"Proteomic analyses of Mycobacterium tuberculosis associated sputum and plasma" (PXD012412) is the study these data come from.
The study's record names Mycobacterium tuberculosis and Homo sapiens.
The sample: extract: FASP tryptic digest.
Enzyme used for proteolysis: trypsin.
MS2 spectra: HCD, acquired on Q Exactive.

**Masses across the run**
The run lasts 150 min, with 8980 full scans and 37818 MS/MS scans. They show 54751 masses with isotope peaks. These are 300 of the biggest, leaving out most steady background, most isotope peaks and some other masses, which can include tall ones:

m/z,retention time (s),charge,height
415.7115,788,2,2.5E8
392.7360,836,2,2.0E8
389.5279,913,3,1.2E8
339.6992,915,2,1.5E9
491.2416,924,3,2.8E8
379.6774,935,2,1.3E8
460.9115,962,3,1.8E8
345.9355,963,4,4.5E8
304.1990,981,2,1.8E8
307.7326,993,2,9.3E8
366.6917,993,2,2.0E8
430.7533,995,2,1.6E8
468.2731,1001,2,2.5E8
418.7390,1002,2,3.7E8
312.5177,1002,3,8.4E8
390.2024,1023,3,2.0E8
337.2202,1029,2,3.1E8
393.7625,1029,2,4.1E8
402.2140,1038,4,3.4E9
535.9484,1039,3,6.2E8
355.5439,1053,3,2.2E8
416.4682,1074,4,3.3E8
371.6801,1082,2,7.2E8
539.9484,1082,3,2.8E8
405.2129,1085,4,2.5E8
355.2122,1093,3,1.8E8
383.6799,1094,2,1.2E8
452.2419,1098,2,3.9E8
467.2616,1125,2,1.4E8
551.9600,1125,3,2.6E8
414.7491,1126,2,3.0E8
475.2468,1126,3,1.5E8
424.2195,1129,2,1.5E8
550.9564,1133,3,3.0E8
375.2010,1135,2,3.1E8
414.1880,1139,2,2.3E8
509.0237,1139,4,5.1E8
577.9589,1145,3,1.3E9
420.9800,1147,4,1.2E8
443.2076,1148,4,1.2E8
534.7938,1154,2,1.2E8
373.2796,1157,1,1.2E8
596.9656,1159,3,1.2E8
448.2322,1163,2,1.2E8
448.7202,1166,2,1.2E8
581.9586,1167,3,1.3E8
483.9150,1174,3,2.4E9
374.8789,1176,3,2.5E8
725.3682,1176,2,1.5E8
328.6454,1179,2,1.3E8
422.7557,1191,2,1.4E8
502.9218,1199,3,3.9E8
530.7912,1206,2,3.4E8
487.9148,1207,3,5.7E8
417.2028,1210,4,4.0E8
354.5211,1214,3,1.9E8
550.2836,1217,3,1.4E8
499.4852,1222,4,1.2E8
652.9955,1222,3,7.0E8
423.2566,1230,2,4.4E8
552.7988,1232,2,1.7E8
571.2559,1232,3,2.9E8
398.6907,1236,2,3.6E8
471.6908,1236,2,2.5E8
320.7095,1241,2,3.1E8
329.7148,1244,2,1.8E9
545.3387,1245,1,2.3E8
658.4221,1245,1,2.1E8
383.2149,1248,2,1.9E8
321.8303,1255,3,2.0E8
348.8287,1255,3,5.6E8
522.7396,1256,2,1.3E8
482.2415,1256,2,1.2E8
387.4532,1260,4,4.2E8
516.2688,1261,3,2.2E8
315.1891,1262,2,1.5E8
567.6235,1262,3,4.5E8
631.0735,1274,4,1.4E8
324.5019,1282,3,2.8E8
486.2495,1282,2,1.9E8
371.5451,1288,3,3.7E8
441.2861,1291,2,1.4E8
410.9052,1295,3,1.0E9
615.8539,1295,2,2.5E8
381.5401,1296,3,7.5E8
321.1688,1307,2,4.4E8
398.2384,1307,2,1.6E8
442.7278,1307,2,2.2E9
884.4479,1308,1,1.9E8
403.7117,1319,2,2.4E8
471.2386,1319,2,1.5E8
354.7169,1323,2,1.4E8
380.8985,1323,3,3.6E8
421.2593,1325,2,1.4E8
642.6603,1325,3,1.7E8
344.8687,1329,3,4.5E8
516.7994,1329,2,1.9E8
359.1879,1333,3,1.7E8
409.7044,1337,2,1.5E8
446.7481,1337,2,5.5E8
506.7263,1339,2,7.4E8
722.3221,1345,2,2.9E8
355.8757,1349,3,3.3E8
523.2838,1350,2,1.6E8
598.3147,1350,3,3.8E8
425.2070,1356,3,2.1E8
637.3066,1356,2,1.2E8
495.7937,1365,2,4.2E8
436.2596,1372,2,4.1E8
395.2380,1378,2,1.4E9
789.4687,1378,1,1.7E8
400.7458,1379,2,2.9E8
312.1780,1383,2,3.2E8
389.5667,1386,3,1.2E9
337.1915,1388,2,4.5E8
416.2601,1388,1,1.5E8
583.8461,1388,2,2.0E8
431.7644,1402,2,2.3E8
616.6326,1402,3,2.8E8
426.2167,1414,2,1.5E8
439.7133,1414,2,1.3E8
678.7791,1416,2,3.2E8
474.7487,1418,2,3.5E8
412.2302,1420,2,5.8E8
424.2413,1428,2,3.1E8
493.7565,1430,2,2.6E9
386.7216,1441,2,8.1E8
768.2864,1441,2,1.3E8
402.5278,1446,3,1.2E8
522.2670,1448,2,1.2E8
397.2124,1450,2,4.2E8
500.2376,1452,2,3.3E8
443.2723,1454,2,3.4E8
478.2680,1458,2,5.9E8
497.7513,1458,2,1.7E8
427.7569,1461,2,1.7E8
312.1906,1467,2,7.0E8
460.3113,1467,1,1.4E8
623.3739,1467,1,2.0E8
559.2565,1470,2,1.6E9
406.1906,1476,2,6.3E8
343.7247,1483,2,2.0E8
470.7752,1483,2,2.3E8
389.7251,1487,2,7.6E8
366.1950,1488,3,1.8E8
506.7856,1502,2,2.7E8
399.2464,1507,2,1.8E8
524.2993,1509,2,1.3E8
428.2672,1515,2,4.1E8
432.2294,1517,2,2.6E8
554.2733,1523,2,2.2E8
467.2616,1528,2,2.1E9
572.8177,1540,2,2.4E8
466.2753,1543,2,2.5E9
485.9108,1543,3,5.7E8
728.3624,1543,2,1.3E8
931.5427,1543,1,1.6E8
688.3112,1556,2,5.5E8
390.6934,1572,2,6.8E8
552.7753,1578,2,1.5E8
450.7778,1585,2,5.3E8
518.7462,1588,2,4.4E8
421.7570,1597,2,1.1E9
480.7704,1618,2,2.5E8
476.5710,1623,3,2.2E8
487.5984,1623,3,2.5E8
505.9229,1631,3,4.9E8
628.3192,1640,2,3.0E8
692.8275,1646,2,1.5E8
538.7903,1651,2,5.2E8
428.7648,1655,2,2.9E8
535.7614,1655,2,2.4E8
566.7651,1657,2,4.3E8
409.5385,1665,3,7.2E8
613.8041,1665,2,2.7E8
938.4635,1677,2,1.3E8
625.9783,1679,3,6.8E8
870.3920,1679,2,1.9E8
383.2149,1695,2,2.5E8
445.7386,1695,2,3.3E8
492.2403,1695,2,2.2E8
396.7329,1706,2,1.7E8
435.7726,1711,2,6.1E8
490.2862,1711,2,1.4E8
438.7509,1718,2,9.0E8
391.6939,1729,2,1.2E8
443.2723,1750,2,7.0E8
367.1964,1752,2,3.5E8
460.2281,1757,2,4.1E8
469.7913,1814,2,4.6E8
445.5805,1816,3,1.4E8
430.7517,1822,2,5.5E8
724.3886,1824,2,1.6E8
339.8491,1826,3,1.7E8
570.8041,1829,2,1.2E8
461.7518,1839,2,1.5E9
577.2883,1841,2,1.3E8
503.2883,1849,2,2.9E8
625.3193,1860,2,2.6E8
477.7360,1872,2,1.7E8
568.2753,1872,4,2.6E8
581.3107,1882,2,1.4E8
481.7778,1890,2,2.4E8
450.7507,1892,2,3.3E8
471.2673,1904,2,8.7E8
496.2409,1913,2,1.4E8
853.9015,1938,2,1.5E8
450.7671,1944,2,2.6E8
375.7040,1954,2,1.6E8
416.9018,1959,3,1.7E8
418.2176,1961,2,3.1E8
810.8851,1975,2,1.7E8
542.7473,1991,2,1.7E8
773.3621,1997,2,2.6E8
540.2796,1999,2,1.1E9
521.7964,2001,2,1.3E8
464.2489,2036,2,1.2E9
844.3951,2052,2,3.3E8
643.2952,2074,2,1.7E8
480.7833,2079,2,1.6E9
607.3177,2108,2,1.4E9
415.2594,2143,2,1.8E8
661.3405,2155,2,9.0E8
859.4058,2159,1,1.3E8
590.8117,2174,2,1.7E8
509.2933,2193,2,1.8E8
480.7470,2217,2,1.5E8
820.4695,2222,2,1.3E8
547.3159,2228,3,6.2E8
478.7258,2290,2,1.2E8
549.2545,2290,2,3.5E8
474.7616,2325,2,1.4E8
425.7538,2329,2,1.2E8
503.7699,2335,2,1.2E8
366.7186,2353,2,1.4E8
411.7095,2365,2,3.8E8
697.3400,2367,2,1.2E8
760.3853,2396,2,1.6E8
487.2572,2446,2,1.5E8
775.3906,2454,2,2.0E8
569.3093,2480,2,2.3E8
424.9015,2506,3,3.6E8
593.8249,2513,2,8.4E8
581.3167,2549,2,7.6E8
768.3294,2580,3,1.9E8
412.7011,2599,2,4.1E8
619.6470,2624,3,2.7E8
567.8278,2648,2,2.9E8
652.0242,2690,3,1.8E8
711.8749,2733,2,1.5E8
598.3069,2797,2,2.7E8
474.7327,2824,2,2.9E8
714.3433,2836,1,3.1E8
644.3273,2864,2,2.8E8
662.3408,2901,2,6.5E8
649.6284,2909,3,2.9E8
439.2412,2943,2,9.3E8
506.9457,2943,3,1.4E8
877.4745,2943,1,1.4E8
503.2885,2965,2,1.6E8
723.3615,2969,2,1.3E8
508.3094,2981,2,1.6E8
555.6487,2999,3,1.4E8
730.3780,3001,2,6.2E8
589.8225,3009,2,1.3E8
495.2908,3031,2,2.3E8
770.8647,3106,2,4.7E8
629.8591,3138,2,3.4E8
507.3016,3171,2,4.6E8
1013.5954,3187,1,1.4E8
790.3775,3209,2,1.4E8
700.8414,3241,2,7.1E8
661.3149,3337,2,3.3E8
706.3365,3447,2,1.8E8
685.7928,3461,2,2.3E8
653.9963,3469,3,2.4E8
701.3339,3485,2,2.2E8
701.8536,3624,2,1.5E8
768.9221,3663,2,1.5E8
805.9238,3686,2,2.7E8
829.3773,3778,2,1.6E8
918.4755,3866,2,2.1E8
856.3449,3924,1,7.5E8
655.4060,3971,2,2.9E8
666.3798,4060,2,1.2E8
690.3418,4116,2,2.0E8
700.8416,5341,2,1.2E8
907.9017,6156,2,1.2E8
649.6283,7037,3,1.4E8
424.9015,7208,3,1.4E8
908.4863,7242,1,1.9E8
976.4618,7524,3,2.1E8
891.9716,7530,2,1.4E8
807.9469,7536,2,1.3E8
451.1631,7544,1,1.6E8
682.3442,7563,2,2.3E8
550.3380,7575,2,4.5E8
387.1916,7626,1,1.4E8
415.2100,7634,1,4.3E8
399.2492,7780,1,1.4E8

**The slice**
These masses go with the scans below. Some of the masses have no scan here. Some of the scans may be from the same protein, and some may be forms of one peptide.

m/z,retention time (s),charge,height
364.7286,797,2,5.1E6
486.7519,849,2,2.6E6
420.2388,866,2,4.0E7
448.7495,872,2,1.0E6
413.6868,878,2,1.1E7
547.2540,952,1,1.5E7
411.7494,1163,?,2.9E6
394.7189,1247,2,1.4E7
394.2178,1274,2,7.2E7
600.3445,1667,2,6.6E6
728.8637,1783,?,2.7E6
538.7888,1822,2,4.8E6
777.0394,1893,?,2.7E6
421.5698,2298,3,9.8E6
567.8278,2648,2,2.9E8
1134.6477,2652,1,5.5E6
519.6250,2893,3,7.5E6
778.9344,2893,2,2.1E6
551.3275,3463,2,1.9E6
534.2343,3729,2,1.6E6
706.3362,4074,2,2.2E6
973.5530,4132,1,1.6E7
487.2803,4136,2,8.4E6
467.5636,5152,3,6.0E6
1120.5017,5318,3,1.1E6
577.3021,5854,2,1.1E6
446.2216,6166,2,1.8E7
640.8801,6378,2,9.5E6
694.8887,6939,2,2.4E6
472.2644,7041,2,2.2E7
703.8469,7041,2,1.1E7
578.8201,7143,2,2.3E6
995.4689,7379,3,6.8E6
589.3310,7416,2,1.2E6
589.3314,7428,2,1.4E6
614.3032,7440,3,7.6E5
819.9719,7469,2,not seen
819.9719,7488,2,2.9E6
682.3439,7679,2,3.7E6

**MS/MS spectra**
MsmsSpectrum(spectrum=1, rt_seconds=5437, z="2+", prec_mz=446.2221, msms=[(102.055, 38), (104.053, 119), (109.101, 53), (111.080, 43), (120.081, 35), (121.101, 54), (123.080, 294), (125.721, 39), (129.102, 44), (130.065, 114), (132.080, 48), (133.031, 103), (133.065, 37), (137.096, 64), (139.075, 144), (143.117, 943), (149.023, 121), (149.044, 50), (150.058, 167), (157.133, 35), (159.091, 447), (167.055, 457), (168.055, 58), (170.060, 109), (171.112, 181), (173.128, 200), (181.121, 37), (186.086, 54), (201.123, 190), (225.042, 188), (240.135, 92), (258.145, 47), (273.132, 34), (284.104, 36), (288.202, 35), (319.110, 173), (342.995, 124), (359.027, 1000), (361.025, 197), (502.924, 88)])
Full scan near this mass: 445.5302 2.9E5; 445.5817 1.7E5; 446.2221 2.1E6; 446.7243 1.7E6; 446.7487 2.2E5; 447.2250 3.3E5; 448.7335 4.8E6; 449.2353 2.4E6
Peptide: unidentified

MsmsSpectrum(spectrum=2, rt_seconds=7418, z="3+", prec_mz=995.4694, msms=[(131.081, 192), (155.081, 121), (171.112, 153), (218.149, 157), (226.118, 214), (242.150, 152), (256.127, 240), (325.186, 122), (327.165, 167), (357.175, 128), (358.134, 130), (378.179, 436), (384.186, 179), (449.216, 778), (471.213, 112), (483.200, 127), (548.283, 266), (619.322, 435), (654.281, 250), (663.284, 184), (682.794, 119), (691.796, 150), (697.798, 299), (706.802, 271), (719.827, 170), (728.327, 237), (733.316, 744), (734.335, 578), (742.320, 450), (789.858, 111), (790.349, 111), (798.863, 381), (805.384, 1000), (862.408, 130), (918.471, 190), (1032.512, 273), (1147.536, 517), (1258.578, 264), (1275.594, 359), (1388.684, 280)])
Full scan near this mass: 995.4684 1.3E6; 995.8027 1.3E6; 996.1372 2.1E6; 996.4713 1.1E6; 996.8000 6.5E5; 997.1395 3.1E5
Peptide: TPGAVNAC[Carbamidomethyl]H[Carbamidomethyl]LSC[Carbamidomethyl]SALLQDNIADAVAC[Carbamidomethyl]AK (prob. 40%); or [Carbamidomethyl]-TPGAVNAC[Carbamidomethyl]HLSC[Carbamidomethyl]SALLQDNIADAVAC[Carbamidomethyl]AK (prob. 15%)
These differ only in where the modification sits.
Source protein: Lysozyme C (LYZ, P61626), if the peptide is right
Peaks accounted for, taking the likeliest candidate:
218.149: y2
378.179: y3
449.216: y4
548.283: y5
619.322: y6
805.384: y8
918.471: y9
1032.512: y10
1147.536: y11
1275.594: y12
1388.684: y13
256.127: b3
327.165: b4
663.284: b12²⁺
706.802: b13²⁺
742.320: b14²⁺
798.863: b15²⁺
1258.578: y12-NH3
654.281: b12-H2O²⁺
697.798: b13-H2O²⁺
733.316: b14-H2O²⁺
789.858: b15-H2O²⁺
790.349: b15-NH3²⁺
171.112: a2
155.081: int(PG)
226.118: int(PGA)
242.150: int(LQ)
325.186: int(PGAV)
357.175: int(LQD)
358.134: int(QDN)

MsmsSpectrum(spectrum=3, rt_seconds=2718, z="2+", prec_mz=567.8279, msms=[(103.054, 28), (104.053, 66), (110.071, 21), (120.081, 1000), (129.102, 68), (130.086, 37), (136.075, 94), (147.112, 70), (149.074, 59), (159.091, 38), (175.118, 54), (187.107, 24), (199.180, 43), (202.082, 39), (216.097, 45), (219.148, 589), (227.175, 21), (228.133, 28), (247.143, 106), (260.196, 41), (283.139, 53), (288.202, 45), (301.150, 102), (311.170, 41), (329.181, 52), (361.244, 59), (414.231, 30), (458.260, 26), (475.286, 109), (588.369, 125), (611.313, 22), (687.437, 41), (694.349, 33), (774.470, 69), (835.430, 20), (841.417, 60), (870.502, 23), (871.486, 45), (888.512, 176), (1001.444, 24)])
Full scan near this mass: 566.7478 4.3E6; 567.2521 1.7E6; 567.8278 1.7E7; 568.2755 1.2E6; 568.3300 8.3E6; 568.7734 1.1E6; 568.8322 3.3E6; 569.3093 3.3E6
Peptide: FVNSVINTLK (prob. 99%)
Source protein: BPI fold-containing family A member 2 (BPIFA2, Q96DR5)
Peaks accounted for:
147.112: y1
260.196: y2
361.244: y3
475.286: y4
588.369: y5
687.437: y6
774.470: y7
888.512: y8
247.143: b2
129.102: y1-H2O
130.086: y1-NH3
458.260: y4-NH3
870.502: y8-H2O
871.486: y8-NH3
219.148: a2
187.107: int(SV)
202.082: int(NS)
216.097: int(NT)
228.133: int(IN)
283.139: int(VNS-H2O)
301.150: int(VNS)
311.170: int(INT-H2O)
329.181: int(INT)
414.231: int(NSVI)
120.081: imm. F

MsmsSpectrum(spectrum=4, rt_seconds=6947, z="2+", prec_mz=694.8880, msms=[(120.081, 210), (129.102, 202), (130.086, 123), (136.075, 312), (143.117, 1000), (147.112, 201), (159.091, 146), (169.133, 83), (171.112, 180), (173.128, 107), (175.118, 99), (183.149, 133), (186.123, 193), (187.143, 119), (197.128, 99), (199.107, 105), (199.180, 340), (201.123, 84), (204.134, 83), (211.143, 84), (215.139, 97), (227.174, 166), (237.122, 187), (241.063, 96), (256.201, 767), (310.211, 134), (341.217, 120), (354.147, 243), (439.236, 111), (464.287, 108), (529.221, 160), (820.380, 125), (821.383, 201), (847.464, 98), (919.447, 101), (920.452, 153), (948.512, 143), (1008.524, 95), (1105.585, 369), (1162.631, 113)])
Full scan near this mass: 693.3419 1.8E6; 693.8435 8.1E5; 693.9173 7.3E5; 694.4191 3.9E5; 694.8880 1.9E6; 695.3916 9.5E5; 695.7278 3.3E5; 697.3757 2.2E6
Peptide: [Carbamidomethyl]-LLPTNTDIFGLK (prob. 40%)
Source protein: BPI fold-containing family A member 2 (BPIFA2, Q96DR5), if the peptide is right
Peaks accounted for:
147.112: y1
464.287: y4
1008.524: y9
1105.585: y10
171.112: b1
129.102: y1-H2O
130.086: y1-NH3
143.117: a1
256.201: a2
183.149: int(LP-CO)
199.107: int(PT)
211.143: int(LP)
529.221: int(PTNTD)
120.081: imm. F

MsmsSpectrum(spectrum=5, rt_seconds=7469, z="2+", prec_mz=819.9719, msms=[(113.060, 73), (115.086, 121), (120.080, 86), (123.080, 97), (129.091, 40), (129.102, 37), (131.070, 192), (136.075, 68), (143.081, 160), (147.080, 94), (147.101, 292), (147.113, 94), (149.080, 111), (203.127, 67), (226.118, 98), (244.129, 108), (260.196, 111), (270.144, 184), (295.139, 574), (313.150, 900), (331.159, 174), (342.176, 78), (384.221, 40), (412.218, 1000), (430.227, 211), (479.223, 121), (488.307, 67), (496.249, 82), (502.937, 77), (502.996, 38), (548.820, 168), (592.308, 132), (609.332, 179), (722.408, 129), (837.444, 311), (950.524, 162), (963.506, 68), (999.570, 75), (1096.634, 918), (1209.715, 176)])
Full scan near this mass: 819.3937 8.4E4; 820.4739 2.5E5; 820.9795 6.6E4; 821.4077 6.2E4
Peptide: [Carbamyl]-VTSVIPGLNNIIDIK (prob. 90%)
Source protein: BPI fold-containing family A member 1 (BPIFA1, Q9NP55)
Peaks accounted for:
147.113: y1
260.196: y2
488.307: y4
999.570: y9
1096.634: y10
548.820: y10²⁺
1209.715: y11
143.081: b1
244.129: b2
331.159: b3
430.227: b4
129.102: y1-H2O
226.118: b2-H2O
313.150: b3-H2O
412.218: b4-H2O
115.086: a1
342.176: int(LNN)
496.249: int(PGLNN)
609.332: int(PGLNNI)

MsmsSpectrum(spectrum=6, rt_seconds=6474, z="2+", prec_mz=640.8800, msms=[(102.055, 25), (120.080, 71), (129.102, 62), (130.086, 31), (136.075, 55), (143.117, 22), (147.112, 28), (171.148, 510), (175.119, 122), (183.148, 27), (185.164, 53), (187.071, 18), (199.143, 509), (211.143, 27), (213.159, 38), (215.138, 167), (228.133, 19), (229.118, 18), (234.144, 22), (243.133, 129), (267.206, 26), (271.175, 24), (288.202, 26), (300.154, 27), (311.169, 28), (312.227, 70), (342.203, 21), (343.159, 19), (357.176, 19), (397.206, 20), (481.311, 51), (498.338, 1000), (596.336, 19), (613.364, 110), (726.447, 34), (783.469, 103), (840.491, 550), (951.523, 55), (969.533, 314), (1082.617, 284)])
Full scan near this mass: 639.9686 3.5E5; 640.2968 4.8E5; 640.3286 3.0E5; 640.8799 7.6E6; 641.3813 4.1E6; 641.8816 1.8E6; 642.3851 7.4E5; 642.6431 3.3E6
Peptide: VVLEGGIDPILR (prob. 99%)
Source protein: Myeloperoxidase (MPO, P05164)
Peaks accounted for:
175.119: y1
288.202: y2
498.338: y4
613.364: y5
726.447: y6
783.469: y7
840.491: y8
969.533: y9
1082.617: y10
199.143: b2
312.227: b3
271.175: y2-NH3
481.311: y4-NH3
596.336: y5-NH3
951.523: y9-H2O
171.148: a2
183.148: int(PI-CO)
185.164: int(VL-CO)
187.071: int(EG)
211.143: int(PI)
213.159: int(VL)
215.138: int(LE-CO)
228.133: int(GGI)
229.118: int(ID)
243.133: int(LE)
300.154: int(LEG)
342.203: int(VLE)
343.159: int(GGID)
357.176: int(LEGG)
102.055: imm. E

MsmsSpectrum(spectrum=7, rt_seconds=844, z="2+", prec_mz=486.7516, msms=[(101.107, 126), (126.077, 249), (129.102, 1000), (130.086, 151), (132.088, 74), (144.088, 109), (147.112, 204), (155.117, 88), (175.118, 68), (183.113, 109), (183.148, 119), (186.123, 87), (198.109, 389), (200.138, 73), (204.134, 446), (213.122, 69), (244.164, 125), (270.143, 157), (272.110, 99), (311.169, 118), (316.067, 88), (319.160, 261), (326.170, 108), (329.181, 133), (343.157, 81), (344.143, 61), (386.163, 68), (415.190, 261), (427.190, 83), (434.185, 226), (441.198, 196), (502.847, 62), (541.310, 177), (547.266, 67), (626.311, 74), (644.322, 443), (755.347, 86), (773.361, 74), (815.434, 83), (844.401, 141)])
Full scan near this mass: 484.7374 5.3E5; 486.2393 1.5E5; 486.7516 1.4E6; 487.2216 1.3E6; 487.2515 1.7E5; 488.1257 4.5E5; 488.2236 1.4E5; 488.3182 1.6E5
Peptide: KAEPIDDGK (prob. 99%)
Source protein: BPI fold-containing family A member 2 (BPIFA2, Q96DR5)
Peaks accounted for:
147.112: y1
204.134: y2
319.160: y3
434.185: y4
547.266: y5
644.322: y6
773.361: y7
844.401: y8
200.138: b2
329.181: b3
129.102: y1-H2O
130.086: y1-NH3
186.123: y2-H2O
626.311: y6-H2O
755.347: y7-H2O
183.113: b2-NH3
311.169: b3-H2O
101.107: a1
326.170: int(PID)
344.143: int(IDD)
441.198: int(PIDD)

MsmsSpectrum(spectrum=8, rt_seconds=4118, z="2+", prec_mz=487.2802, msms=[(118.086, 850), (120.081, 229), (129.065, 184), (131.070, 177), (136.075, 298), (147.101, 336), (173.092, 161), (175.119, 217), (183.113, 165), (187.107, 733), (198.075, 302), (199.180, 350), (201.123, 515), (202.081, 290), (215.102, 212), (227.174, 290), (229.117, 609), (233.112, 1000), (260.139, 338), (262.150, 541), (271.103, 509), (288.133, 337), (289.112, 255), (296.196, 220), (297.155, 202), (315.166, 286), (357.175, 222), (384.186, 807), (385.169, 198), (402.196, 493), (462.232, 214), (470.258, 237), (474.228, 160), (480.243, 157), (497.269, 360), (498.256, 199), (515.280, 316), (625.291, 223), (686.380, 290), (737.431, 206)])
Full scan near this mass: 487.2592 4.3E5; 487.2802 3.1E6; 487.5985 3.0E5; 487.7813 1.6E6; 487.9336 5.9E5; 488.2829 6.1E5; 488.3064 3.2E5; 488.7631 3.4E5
Peptide: ISNSLILDV (prob. 99%)
Source protein: BPI fold-containing family A member 2 (BPIFA2, Q96DR5)
Peaks accounted for:
118.086: y1
233.112: y2
201.123: b2
315.166: b3
402.196: b4
515.280: b5
215.102: y2-H2O
183.113: b2-H2O
297.155: b3-H2O
384.186: b4-H2O
385.169: b4-NH3
497.269: b5-H2O
498.256: b5-NH3
199.180: int(LI-CO)
202.081: int(SN)
227.174: int(LI)
229.117: int(LD)
271.103: int(SNS-H2O)
289.112: int(SNS)

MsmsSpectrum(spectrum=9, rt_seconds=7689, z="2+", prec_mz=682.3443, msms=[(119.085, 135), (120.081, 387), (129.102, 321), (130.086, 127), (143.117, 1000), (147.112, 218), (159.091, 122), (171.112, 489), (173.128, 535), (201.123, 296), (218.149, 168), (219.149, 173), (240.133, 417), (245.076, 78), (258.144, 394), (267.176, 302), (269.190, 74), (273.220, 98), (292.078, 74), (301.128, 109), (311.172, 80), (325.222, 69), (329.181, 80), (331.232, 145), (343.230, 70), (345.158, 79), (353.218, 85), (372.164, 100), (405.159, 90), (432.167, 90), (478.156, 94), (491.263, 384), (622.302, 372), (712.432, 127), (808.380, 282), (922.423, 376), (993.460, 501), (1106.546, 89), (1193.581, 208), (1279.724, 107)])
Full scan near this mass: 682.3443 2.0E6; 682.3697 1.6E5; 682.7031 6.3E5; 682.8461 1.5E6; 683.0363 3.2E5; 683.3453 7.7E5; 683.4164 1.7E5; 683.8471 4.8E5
Peptide: GISLANWMC[Carbamidomethyl]LAK (prob. 99%)
Source protein: Lysozyme C (LYZ, P61626)
Peaks accounted for:
147.112: y1
218.149: y2
331.232: y3
491.263: y4
622.302: y5
808.380: y6
922.423: y7
993.460: y8
1106.546: y9
1193.581: y10
171.112: b2
258.144: b3
129.102: y1-H2O
130.086: y1-NH3
201.123: y2-NH3
240.133: b3-H2O
353.218: b4-H2O
143.117: a2
292.078: int(MC[Carbamidomethyl])
301.128: int(NW)
345.158: int(C[Carbamidomethyl]LA)
372.164: int(ANW)
405.159: int(MC[Carbamidomethyl]L)
432.167: int(NWM)
478.156: int(WMC[Carbamidomethyl])
159.091: imm. W

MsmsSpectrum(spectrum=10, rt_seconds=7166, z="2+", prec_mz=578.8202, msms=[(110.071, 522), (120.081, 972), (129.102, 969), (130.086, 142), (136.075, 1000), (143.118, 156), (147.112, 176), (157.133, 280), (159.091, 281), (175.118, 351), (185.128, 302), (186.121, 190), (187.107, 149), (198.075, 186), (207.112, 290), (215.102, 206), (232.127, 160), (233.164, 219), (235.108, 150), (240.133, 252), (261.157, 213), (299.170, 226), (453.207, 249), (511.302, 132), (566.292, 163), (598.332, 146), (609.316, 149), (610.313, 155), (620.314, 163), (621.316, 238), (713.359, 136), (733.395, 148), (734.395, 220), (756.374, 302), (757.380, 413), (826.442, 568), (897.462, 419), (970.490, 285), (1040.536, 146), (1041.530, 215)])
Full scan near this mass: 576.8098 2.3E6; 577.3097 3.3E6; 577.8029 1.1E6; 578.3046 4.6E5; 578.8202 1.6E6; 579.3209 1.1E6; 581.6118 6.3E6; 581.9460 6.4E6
Peptide: IFIHSLDVNV (prob. 99%)
Source protein: BPI fold-containing family A member 2 (BPIFA2, Q96DR5)
Peaks accounted for:
232.127: y2
261.157: b2
511.302: b4
598.332: b5
826.442: b7
215.102: y2-NH3
233.164: a2
453.207: int(HSLD)
110.071: imm. H
120.081: imm. F

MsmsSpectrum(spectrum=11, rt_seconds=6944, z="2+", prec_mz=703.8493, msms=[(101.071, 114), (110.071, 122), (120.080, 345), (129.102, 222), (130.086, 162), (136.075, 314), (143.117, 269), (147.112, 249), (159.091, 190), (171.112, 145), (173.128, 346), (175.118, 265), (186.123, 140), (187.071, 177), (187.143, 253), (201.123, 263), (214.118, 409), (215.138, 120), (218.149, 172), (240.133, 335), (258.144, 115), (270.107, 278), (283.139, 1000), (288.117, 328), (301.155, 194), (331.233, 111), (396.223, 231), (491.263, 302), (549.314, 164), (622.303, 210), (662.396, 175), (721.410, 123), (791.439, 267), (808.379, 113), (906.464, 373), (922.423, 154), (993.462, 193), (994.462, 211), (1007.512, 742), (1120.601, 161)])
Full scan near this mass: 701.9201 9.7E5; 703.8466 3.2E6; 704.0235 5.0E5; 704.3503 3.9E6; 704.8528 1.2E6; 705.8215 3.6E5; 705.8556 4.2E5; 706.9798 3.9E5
Compared with scan 9, this peptide measures about 43.01 Da heavier. The peaks in common include scan 9's y1, y2, y3, y4, y5, y6, y7 and y8. Shifted by that mass: scan 9's b2 to 214.118.
Peptide: [Carbamyl]-GISLANWMC[Carbamidomethyl]LAK (prob. 85%)
Source protein: Lysozyme C (LYZ, P61626)
Peaks accounted for:
147.112: y1
218.149: y2
331.233: y3
491.263: y4
622.303: y5
808.379: y6
922.423: y7
993.462: y8
214.118: b2
129.102: y1-H2O
130.086: y1-NH3
201.123: y2-NH3
283.139: b3-H2O
396.223: b4-H2O
186.123: a2
159.091: imm. W
994.462: y8 M+1

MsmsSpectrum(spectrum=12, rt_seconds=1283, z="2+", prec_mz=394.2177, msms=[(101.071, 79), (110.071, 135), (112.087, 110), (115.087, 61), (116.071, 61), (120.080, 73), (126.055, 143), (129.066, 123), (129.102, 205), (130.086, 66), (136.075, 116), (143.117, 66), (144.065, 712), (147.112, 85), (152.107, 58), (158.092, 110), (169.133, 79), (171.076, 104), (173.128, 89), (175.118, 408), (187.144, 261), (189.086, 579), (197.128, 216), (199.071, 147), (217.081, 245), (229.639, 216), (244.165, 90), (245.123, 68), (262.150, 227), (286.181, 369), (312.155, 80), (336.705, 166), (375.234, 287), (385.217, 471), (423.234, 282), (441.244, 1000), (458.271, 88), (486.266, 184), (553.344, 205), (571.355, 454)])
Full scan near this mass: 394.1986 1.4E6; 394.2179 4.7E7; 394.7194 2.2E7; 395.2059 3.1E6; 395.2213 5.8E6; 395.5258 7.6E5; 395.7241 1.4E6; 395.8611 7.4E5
Peptide: VSPESIR (prob. 80%)
Source protein: Protein turtle homolog B (IGSF9B, Q9UPX0), if the peptide is right
Peaks accounted for:
175.118: y1
375.234: y3
158.092: y1-NH3
486.266: y4-H2O
385.217: p-H2O²⁺
112.087: imm. R-NH3

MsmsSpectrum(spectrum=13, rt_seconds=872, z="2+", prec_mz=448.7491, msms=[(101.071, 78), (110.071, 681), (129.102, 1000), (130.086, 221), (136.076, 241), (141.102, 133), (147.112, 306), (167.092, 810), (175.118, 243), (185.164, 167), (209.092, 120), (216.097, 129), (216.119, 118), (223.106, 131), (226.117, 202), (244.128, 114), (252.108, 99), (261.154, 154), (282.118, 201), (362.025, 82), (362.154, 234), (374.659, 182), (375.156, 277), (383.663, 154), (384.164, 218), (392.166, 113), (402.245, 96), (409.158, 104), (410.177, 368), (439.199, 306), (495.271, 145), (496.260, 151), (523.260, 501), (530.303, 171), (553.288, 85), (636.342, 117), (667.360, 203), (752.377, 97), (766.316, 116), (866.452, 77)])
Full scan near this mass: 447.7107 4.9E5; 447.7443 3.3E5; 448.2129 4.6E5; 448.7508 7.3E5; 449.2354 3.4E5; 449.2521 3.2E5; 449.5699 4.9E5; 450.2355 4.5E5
Peptide: [Carbamidomethyl]-HSQIINK (prob. 50%); or H[Carbamidomethyl]SQIINK (prob. 20%)
These differ only in where the modification sits.
Source protein: BPI fold-containing family A member 2 (BPIFA2, Q96DR5), if the peptide is right
Peaks accounted for, taking the likeliest candidate:
147.112: y1
261.154: y2
282.118: b2
410.177: b3
523.260: b4
636.342: b5
129.102: y1-H2O
130.086: y1-NH3
244.128: y2-NH3
392.166: b3-H2O
167.092: a1
216.097: int(SQ)
101.071: imm. Q
110.071: imm. H

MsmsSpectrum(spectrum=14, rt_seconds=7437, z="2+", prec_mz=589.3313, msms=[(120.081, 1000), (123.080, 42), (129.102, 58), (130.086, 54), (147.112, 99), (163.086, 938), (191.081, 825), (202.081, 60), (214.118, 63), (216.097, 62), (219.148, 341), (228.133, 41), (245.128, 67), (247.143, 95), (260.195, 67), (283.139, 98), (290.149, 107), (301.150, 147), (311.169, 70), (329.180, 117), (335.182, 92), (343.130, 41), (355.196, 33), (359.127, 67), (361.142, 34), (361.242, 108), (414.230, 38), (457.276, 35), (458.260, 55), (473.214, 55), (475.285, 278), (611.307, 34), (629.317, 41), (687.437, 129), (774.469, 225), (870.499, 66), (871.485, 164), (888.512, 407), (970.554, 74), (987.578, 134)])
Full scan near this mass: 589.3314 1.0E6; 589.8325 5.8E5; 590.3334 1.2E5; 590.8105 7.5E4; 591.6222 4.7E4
Relative to scan 3, the neutral mass is about 43.01 Da heavier. The peaks in common include scan 3's y1, y2, y3, y4, y6, y7 and y8. Moved by the same mass: that scan's b2 to 290.149.
Peptide: [Carbamyl]-FVNSVINTLK (prob. 85%)
Source protein: BPI fold-containing family A member 2 (BPIFA2, Q96DR5)
Peaks accounted for:
147.112: y1
260.195: y2
361.242: y3
475.285: y4
687.437: y6
774.469: y7
888.512: y8
987.578: y9
191.081: b1
290.149: b2
129.102: y1-H2O
130.086: y1-NH3
457.276: y4-H2O
458.260: y4-NH3
870.499: y8-H2O
871.485: y8-NH3
970.554: y9-NH3
473.214: b4-H2O
163.086: a1
202.081: int(NS)
214.118: int(VN)
216.097: int(NT)
228.133: int(IN)
283.139: int(VNS-H2O)
301.150: int(VNS)
311.169: int(INT-H2O)
329.180: int(INT)
414.230: int(NSVI)
120.081: imm. F

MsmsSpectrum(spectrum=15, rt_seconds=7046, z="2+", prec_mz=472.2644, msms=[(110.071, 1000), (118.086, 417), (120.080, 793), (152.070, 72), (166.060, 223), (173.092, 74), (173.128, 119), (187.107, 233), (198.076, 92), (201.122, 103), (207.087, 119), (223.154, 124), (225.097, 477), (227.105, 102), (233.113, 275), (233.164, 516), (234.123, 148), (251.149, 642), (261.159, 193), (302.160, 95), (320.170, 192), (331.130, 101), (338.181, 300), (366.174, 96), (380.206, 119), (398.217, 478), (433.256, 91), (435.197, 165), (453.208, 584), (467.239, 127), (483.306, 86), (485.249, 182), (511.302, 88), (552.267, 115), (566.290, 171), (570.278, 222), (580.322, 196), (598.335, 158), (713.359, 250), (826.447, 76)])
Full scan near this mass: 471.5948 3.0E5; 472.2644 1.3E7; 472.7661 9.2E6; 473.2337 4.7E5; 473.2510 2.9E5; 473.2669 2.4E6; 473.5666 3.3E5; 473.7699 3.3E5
Compared with scan 10, this peptide measures about 213.11 Da lighter. The peaks in common include that scan's b2, b4, b5 and b7.
Peptide: IFIHSLDV (prob. 99%)
Source protein: BPI fold-containing family A member 2 (BPIFA2, Q96DR5)
Peaks accounted for:
118.086: y1
233.113: y2
570.278: y5
261.159: b2
511.302: b4
598.335: b5
826.447: b7
580.322: b5-H2O
233.164: a2
483.306: a4
173.128: int(SL-CO)
201.122: int(SL)
207.087: int(HS-H2O)
223.154: int(IH-CO)
225.097: int(HS)
251.149: int(IH)
320.170: int(IHS-H2O)
338.181: int(IHS)
398.217: int(FIH)
453.208: int(HSLD)
485.249: int(FIHS)
110.071: imm. H
120.080: imm. F

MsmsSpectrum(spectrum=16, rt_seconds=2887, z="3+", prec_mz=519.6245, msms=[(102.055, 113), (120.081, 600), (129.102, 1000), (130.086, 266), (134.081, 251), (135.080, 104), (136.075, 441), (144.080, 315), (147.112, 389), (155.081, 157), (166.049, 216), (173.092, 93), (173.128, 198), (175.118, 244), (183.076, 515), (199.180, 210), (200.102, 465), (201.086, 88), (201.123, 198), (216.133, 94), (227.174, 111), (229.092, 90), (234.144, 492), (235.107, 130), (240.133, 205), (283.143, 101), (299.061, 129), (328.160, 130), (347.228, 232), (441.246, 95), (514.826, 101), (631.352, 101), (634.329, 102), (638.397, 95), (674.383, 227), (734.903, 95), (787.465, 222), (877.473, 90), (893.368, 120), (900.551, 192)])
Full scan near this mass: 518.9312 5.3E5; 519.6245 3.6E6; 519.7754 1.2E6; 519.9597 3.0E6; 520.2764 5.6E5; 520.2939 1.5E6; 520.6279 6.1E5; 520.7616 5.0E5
Peptide: AQEAEKLLNNVISK (prob. 99%)
Source protein: BPI fold-containing family A member 2 (BPIFA2, Q96DR5)
Peaks accounted for:
147.112: y1
234.144: y2
347.228: y3
674.383: y6
787.465: y7
900.551: y8
514.826: y9²⁺
200.102: b2
129.102: y1-H2O
130.086: y1-NH3
216.133: y2-H2O
734.903: y13-NH3²⁺
183.076: b2-NH3
328.160: int(NNV)
441.246: int(LNNV)
102.055: imm. E

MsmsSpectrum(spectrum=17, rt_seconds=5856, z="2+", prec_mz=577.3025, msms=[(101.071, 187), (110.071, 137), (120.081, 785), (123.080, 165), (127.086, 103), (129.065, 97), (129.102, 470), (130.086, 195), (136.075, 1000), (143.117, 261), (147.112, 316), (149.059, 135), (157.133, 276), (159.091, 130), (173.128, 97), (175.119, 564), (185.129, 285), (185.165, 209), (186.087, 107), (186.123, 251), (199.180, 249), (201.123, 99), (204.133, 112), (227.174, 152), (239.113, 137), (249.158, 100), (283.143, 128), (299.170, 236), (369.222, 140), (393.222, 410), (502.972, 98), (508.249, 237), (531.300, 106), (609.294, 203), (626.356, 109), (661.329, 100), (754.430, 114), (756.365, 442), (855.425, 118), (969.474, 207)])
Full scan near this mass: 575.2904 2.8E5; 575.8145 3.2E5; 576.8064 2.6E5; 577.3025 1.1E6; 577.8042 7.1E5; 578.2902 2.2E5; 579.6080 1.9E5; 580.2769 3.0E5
Peptide: IANVFTN[Deamidated]AFR (prob. 99%)
Source protein: Myeloperoxidase (MPO, P05164)
Peaks accounted for:
175.119: y1
393.222: y3
508.249: y4
609.294: y5
756.365: y6
855.425: y7
969.474: y8
185.129: b2
299.170: b3
157.133: a2
186.087: int(AN)
120.081: imm. F

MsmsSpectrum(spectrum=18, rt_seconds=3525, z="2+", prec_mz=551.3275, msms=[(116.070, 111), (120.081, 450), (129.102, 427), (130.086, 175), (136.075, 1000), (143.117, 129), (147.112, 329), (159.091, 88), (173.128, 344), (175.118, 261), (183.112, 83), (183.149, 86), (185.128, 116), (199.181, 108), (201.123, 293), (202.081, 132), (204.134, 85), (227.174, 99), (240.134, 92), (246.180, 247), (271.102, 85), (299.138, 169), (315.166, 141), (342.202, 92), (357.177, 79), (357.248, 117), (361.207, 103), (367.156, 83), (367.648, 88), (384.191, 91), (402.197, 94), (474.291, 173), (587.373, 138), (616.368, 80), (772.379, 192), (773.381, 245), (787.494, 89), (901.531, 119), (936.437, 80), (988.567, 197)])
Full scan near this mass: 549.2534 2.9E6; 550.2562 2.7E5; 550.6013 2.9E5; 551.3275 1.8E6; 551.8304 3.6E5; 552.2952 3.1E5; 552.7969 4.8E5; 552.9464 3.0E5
Against scan 8, this peptide measures about 128.09 Da heavier. Shared peaks include that scan's b2, b3 and b4. Shifted by that mass: scan 8's y1 to 246.180 (y2 here), y2 to 361.207 (y3 here).
Peptide: ISNSLILDVK (prob. 99%)
Source protein: BPI fold-containing family A member 2 (BPIFA2, Q96DR5)
Peaks accounted for:
147.112: y1
246.180: y2
361.207: y3
474.291: y4
587.373: y5
787.494: y7
901.531: y8
988.567: y9
201.123: b2
315.166: b3
402.197: b4
129.102: y1-H2O
130.086: y1-NH3
183.112: b2-H2O
384.191: b4-H2O
173.128: a2
342.202: int(ILD)

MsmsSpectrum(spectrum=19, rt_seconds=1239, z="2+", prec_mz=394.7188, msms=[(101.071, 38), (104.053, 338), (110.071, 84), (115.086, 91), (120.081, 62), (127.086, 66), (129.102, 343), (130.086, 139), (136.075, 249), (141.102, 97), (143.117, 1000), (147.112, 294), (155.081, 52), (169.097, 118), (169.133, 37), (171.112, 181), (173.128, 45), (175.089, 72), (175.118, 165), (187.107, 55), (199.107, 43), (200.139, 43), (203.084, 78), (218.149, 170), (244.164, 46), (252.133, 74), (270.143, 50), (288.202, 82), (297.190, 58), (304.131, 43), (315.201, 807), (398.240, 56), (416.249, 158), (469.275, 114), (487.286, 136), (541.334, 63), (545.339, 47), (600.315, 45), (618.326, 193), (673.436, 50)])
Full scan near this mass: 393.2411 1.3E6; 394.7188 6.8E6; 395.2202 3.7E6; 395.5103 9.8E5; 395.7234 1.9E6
Peptide: GLMATPAK (prob. 99%)
Source protein: Myeloperoxidase (MPO, P05164) (or a close relative)
Peaks accounted for:
147.112: y1
218.149: y2
315.201: y3
416.249: y4
487.286: y5
618.326: y6
171.112: b2
129.102: y1-H2O
130.086: y1-NH3
200.139: y2-H2O
297.190: y3-H2O
398.240: y4-H2O
469.275: y5-H2O
600.315: y6-H2O
143.117: a2
141.102: int(PA-CO)
169.097: int(PA)
175.089: int(MA-CO)
199.107: int(TP)
203.084: int(MA)
252.133: int(ATP-H2O)
270.143: int(ATP)
304.131: int(MAT)
104.053: imm. M

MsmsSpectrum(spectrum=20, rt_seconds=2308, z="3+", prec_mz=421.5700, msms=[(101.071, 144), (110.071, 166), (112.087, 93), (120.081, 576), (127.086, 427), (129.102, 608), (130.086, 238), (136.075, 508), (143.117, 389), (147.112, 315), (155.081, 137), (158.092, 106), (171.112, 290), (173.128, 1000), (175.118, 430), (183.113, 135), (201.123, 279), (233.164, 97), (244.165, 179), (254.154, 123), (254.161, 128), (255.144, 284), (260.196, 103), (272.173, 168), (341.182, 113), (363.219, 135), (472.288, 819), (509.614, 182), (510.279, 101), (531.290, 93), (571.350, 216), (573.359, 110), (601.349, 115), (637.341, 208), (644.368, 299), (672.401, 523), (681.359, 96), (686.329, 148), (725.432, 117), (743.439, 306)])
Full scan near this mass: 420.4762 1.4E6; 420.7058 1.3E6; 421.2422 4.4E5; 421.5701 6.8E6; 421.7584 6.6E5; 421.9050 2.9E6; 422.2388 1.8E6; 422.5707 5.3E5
Peptide: LTVSSLQESGLK picked at isotope +1 (prob. 30%); or KDPFFRISPR (prob. 30%); or LSLSSQLGSLEK picked at isotope +1 (prob. 15%)
More than one peptide fits the precursor and some of the fragments.
Source protein: Filamin-A (FLNA, P21333), if the peptide is right
Peaks accounted for, taking the likeliest candidate:
147.112: y1
260.196: y2
601.349: b6
129.102: y1-H2O
130.086: y1-NH3
573.359: a6
101.071: imm. Q

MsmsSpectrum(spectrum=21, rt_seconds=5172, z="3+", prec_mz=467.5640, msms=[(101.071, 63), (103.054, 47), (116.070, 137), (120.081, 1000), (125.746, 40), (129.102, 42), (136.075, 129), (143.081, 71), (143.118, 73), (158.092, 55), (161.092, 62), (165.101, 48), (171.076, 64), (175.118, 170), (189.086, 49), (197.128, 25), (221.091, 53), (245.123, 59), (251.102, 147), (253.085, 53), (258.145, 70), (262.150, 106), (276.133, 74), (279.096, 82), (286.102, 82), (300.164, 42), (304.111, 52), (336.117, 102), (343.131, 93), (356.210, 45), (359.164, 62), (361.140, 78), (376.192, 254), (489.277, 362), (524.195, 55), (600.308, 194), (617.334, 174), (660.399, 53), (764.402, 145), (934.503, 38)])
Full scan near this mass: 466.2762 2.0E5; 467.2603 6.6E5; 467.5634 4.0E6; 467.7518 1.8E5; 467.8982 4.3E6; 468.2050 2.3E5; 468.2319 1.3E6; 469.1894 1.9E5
Peptide: STDYGIFQINSR (prob. 99%)
Source protein: Lysozyme C (LYZ, P61626)
Peaks accounted for:
175.118: y1
262.150: y2
376.192: y3
489.277: y4
617.334: y5
764.402: y6
934.503: y8
189.086: b2
304.111: b3
524.195: b5
158.092: y1-NH3
245.123: y2-NH3
359.164: y3-NH3
600.308: y5-NH3
300.164: y5-H2O²⁺
171.076: b2-H2O
286.102: b3-H2O
161.092: a2
221.091: int(YG)
251.102: int(DY-CO)
276.133: int(FQ)
279.096: int(DY)
336.117: int(DYG)
101.071: imm. Q
120.081: imm. F
136.075: imm. Y

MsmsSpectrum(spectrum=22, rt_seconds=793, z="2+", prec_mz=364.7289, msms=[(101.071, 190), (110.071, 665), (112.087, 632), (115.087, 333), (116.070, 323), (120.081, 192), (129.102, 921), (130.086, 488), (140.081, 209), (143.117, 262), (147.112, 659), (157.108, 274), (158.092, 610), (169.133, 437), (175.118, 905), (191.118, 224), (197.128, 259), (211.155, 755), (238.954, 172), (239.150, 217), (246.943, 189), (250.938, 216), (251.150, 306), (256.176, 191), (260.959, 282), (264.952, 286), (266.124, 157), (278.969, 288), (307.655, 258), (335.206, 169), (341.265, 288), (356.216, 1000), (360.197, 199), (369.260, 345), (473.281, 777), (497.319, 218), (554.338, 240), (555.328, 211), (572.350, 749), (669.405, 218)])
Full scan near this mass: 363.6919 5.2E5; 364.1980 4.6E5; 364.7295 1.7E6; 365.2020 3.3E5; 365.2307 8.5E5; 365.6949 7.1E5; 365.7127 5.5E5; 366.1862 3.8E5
Peptide: RGLGLGR (prob. 45%); or RVVAAGR (prob. 15%)
More than one peptide fits the precursor and some of the fragments.
Peaks accounted for, taking the likeliest candidate:
175.118: y1
572.350: y6
497.319: b5
554.338: b6
157.108: y1-H2O
158.092: y1-NH3
555.328: y6-NH3
356.216: p-NH3²⁺
112.087: imm. R-NH3

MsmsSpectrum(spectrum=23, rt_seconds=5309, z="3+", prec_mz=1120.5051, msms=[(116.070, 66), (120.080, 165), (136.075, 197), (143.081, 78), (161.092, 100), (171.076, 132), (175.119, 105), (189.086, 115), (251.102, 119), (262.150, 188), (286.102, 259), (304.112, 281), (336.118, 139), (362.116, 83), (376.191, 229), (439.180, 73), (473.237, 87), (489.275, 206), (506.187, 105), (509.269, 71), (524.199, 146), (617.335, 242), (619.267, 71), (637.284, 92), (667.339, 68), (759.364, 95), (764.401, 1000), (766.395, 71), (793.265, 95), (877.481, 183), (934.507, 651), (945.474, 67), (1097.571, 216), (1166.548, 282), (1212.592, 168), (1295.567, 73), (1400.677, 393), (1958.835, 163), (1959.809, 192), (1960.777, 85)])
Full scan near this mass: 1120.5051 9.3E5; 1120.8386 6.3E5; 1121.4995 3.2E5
Peptide: WESGYN[Deamidated]TRATNYNAGDRSTDYGIFQINSR picked at isotope +2 (prob. 45%); or WESGYNTRATN[Deamidated]YNAGDRSTDYGIFQINSR picked at isotope +2 (prob. 20%); or WESGYNTRATNYN[Deamidated]AGDRSTDYGIFQINSR picked at isotope +2 (prob. 15%); or WESGYNTRATNYNAGDRSTDYGIFQINSR picked at isotope +3 (prob. 5%)
Either deamidation, or the instrument picked a heavier isotope.
Source protein: Lysozyme C (LYZ, P61626)
Peaks accounted for, taking the likeliest candidate:
175.119: y1
262.150: y2
376.191: y3
489.275: y4
617.335: y5
764.401: y6
877.481: y7
934.507: y8
1097.571: y9
1212.592: y10
1400.677: y12
161.092: int(ST-CO)
171.076: int(ST-H2O)
189.086: int(ST)
286.102: int(STD-H2O)
304.112: int(STD)
336.118: int(GYN[Deamidated])
120.080: imm. F
136.075: imm. Y

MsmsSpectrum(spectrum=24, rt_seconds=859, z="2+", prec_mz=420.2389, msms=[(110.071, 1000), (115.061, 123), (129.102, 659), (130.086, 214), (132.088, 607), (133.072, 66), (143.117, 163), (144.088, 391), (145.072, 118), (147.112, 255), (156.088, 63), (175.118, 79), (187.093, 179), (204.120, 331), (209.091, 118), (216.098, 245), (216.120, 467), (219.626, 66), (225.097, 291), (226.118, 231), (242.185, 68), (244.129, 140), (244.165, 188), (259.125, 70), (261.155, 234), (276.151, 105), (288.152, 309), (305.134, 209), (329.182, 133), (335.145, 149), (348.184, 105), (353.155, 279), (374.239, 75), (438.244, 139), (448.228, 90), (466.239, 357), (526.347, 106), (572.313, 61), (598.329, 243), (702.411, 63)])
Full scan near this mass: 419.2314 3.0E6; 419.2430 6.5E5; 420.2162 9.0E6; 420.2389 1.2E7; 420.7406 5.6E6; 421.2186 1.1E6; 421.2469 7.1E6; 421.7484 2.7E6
Peptide: HSQIINK (prob. 99%)
Source protein: BPI fold-containing family A member 2 (BPIFA2, Q96DR5)
Peaks accounted for:
147.112: y1
261.155: y2
374.239: y3
244.165: y4²⁺
702.411: y6
225.097: b2
353.155: b3
466.239: b4
129.102: y1-H2O
130.086: y1-NH3
244.129: y2-NH3
335.145: b3-H2O
448.228: b4-H2O
438.244: a4
329.182: int(SQI)
110.071: imm. H

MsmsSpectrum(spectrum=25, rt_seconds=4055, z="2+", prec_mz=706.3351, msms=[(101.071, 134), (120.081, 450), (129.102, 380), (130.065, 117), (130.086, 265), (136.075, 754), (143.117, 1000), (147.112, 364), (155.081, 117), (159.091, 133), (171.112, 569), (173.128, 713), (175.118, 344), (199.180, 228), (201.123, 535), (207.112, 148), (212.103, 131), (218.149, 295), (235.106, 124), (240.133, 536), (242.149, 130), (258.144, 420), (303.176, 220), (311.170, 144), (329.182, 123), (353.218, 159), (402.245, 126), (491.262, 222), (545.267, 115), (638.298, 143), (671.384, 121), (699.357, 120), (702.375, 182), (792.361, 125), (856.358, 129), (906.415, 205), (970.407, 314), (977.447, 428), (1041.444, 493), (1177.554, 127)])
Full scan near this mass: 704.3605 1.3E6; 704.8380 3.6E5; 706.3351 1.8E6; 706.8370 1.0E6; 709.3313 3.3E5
Compared with scan 9, the neutral mass is about 47.98 Da heavier. The peaks in common include that scan's b2, b3, y1, y2 and y4. Shifted by that mass: that scan's y6 to 856.358, y7 to 970.407, y8 to 1041.444.
Peptide: GISLANW[Dioxidation]M[Oxidation]C[Carbamidomethyl]LAK (prob. 90%)
Source protein: Lysozyme C (LYZ, P61626)
Peaks accounted for:
147.112: y1
218.149: y2
491.262: y4
638.298: y5
856.358: y6
970.407: y7
1041.444: y8
171.112: b2
258.144: b3
129.102: y1-H2O
130.086: y1-NH3
201.123: y2-NH3
906.415: y7-CH4SO
977.447: y8-CH4SO
1177.554: y10-CH4SO
240.133: b3-H2O
353.218: b4-H2O
143.117: a2
159.091: imm. W

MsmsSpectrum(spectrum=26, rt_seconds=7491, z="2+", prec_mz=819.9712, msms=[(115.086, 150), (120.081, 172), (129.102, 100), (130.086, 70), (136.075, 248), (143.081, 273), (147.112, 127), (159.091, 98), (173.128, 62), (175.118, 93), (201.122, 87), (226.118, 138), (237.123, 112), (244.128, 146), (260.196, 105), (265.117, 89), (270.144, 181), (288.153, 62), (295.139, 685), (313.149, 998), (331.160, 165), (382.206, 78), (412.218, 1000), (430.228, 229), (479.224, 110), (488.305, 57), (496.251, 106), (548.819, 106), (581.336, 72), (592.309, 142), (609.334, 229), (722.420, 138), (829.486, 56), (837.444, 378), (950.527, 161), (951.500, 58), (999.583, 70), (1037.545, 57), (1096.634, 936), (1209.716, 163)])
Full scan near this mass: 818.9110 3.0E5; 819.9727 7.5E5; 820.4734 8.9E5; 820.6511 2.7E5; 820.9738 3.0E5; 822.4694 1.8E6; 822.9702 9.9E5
The same precursor as scan 5 and at about the same time. Shared peaks include scan 5's b4, y1, y2, y4, y9, y10, y10²⁺ and y11.
Peptide: [Carbamyl]-VTSVIPGLNNIIDIK (prob. 90%)
Source protein: BPI fold-containing family A member 1 (BPIFA1, Q9NP55)
Peaks accounted for:
147.112: y1
260.196: y2
488.305: y4
999.583: y9
1096.634: y10
548.819: y10²⁺
1209.716: y11
143.081: b1
244.128: b2
331.160: b3
430.228: b4
129.102: y1-H2O
130.086: y1-NH3
226.118: b2-H2O
313.149: b3-H2O
412.218: b4-H2O
115.086: a1
270.144: int(TSV-H2O)
288.153: int(TSV)
382.206: int(PGLN)
496.251: int(PGLNN)
609.334: int(PGLNNI)

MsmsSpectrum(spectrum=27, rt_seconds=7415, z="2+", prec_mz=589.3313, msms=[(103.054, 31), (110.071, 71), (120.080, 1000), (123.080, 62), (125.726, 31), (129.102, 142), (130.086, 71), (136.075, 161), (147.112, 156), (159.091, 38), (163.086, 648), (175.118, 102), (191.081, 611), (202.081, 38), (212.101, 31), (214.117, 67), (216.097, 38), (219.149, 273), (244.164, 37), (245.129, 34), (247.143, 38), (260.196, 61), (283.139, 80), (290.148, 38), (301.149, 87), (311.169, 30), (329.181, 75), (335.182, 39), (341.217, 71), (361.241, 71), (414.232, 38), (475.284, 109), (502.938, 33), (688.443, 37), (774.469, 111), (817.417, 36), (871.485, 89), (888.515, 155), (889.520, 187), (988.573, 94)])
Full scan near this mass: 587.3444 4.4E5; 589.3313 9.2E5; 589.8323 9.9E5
Same precursor as scan 14 and at about the same time. Shared peaks include that scan's b1, b2, y1, y2, y3, y4, y7 and y8.
Peptide: [Carbamyl]-FVNSVINTLK (prob. 90%)
Source protein: BPI fold-containing family A member 2 (BPIFA2, Q96DR5)
Peaks accounted for:
147.112: y1
260.196: y2
361.241: y3
475.284: y4
774.469: y7
888.515: y8
191.081: b1
290.148: b2
817.417: b7
129.102: y1-H2O
130.086: y1-NH3
871.485: y8-NH3
163.086: a1
202.081: int(NS)
214.117: int(VN)
216.097: int(NT)
283.139: int(VNS-H2O)
301.149: int(VNS)
311.169: int(INT-H2O)
329.181: int(INT)
414.232: int(NSVI)
120.080: imm. F

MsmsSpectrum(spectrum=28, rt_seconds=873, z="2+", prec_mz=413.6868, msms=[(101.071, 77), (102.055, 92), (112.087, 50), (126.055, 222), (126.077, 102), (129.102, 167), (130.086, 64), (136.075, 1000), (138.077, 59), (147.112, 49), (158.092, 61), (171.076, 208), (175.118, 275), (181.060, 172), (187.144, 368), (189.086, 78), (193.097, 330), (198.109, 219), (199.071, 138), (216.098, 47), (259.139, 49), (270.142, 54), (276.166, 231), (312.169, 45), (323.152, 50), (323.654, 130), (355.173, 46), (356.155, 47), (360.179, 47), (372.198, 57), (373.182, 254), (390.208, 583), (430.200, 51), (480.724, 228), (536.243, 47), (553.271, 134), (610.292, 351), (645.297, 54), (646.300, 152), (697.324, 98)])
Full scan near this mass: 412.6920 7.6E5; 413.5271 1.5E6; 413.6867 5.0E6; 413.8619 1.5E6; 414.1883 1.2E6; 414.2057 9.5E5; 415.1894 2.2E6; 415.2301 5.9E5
Peptide: ESGYNTR (prob. 99%)
Source protein: Lysozyme C (LYZ, P61626)
Peaks accounted for:
175.118: y1
276.166: y2
390.208: y3
553.271: y4
610.292: y5
697.324: y6
158.092: y1-NH3
259.139: y2-NH3
372.198: y3-H2O
373.182: y3-NH3
536.243: y4-NH3
199.071: b2-H2O
102.055: a1
189.086: a2
216.098: int(NT)
112.087: imm. R-NH3
136.075: imm. Y

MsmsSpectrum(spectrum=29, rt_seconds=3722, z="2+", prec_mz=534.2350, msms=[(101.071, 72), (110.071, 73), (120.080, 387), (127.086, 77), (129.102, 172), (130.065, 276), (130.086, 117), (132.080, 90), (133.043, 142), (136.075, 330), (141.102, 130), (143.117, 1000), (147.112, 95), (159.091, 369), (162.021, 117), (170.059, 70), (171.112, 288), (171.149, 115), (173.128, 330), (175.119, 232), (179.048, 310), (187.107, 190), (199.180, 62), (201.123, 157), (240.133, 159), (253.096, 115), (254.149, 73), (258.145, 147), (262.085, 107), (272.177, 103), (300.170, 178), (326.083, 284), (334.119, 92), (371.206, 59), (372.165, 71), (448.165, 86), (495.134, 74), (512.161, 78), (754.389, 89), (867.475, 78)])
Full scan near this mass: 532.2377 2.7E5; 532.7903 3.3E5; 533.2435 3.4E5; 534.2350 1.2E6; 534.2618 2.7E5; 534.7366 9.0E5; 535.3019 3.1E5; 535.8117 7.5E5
Relative to scan 9, this peptide measures about 296.22 Da lighter. Recurring here: that scan's b2 and b3. Moved by the same mass: scan 9's y5 to 326.083 (y2 here), y6 to 512.161 (y3 here).
Peptide: GISLANWM[Oxidation]C[Carbamidomethyl] (prob. 99%)
Source protein: Lysozyme C (LYZ, P61626)
Peaks accounted for:
179.048: y1
326.083: y2
512.161: y3
171.112: b2
258.145: b3
262.085: y2-CH4SO
448.165: y3-CH4SO
240.133: b3-H2O
143.117: a2
372.165: int(ANW)
133.043: imm. C(cam)
159.091: imm. W

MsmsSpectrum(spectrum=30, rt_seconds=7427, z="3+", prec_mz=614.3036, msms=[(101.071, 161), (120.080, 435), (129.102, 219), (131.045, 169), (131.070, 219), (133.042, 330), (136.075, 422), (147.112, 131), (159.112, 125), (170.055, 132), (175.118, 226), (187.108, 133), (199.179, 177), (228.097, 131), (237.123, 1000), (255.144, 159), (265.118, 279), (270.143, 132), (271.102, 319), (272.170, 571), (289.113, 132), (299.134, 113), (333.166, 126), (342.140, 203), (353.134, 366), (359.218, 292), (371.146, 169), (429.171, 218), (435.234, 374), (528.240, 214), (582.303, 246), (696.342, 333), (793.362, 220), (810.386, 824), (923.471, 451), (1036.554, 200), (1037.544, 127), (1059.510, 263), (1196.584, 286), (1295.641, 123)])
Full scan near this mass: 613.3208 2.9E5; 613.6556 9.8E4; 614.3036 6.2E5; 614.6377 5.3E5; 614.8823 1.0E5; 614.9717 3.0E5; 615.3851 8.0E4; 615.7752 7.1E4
Peptide: [Carbamyl]-SGTASVVC[Carbamidomethyl]LLNNFYPR (prob. 85%)
Source protein: Immunoglobulin kappa light chain (P0DOX7) (or a close relative)
Peaks accounted for:
175.118: y1
272.170: y2
435.234: y3
582.303: y4
696.342: y5
810.386: y6
923.471: y7
1036.554: y8
1196.584: y9
1295.641: y10
131.045: b1
289.113: b3
255.144: y2-NH3
793.362: y6-NH3
170.055: b2-H2O
271.102: b3-H2O
342.140: b4-H2O
429.171: b5-H2O
528.240: b6-H2O
159.112: int(SV-CO)
187.108: int(SV)
120.080: imm. F
133.042: imm. C(cam)
136.075: imm. Y

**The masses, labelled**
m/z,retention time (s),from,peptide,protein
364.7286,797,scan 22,RGLGLGR (only a guess),-
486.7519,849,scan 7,KAEPIDDGK,BPIFA2
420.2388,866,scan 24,HSQIINK,BPIFA2
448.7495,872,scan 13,[Carbamidomethyl]-HSQIINK (uncertain),"BPIFA2, if the peptide is right"
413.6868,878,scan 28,ESGYNTR,LYZ
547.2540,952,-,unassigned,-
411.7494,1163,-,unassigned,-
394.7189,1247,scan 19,GLMATPAK,MPO (or a close relative)
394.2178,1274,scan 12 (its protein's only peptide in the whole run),VSPESIR (uncertain),"IGSF9B, if the peptide is right (rests on one peptide)"
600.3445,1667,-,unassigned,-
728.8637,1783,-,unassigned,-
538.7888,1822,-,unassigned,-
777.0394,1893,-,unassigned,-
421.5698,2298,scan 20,LTVSSLQESGLK picked at isotope +1 (only a guess),"FLNA, if the peptide is right"
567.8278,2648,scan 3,FVNSVINTLK,BPIFA2
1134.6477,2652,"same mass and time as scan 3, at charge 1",FVNSVINTLK,BPIFA2
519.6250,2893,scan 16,AQEAEKLLNNVISK,BPIFA2
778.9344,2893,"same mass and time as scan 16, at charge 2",AQEAEKLLNNVISK,BPIFA2
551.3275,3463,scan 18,ISNSLILDVK,BPIFA2
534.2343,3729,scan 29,GISLANWM[Oxidation]C[Carbamidomethyl],LYZ
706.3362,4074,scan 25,GISLANW[Dioxidation]M[Oxidation]C[Carbamidomethyl]LAK,LYZ
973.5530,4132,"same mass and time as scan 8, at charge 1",ISNSLILDV,BPIFA2
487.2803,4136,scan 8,ISNSLILDV,BPIFA2
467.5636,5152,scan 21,STDYGIFQINSR,LYZ
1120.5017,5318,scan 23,WESGYN[Deamidated]TRATNYNAGDRSTDYGIFQINSR picked at isotope +2 (uncertain),LYZ
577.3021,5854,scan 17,IANVFTN[Deamidated]AFR,MPO
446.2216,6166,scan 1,unassigned,-
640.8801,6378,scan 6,VVLEGGIDPILR,MPO
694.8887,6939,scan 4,[Carbamidomethyl]-LLPTNTDIFGLK (only a guess),"BPIFA2, if the peptide is right"
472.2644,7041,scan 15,IFIHSLDV,BPIFA2
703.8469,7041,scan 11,[Carbamyl]-GISLANWMC[Carbamidomethyl]LAK,LYZ
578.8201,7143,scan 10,IFIHSLDVNV,BPIFA2
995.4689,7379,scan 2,TPGAVNAC[Carbamidomethyl]H[Carbamidomethyl]LSC[Carbamidomethyl]SALLQDNIADAVAC[Carbamidomethyl]AK (only a guess),"LYZ, if the peptide is right"
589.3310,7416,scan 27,[Carbamyl]-FVNSVINTLK,BPIFA2
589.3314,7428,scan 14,[Carbamyl]-FVNSVINTLK,BPIFA2
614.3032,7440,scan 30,[Carbamyl]-SGTASVVC[Carbamidomethyl]LLNNFYPR,Immunoglobulin kappa light chain (P0DOX7) (or a close relative)
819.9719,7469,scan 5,[Carbamyl]-VTSVIPGLNNIIDIK,BPIFA1
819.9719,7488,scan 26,[Carbamyl]-VTSVIPGLNNIIDIK,BPIFA1
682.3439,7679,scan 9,GISLANWMC[Carbamidomethyl]LAK,LYZ

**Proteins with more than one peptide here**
- Scans 3, 7, 8, 10, 14, 15, 16, 18, 24 and 27: 8 peptides of BPI fold-containing family A member 2 (BPIFA2, Q96DR5). These scans cover residues 78-91, 104-121, 189-205 and 222-231 of its 249 residues. Scans 4 and 13 may belong here too.
- Scans 6, 17 and 19: 3 peptides of Myeloperoxidase (MPO, P05164). These scans cover residues 490-499 and 537-556 of its 745 residues. 1 of the peptides could also come from a close relative.
- Scans 9, 11, 21, 23, 25, 28 and 29: 5 peptides of Lysozyme C (LYZ, P61626). These scans cover residues 40-80 of its 148 residues. Scan 2 may belong here too.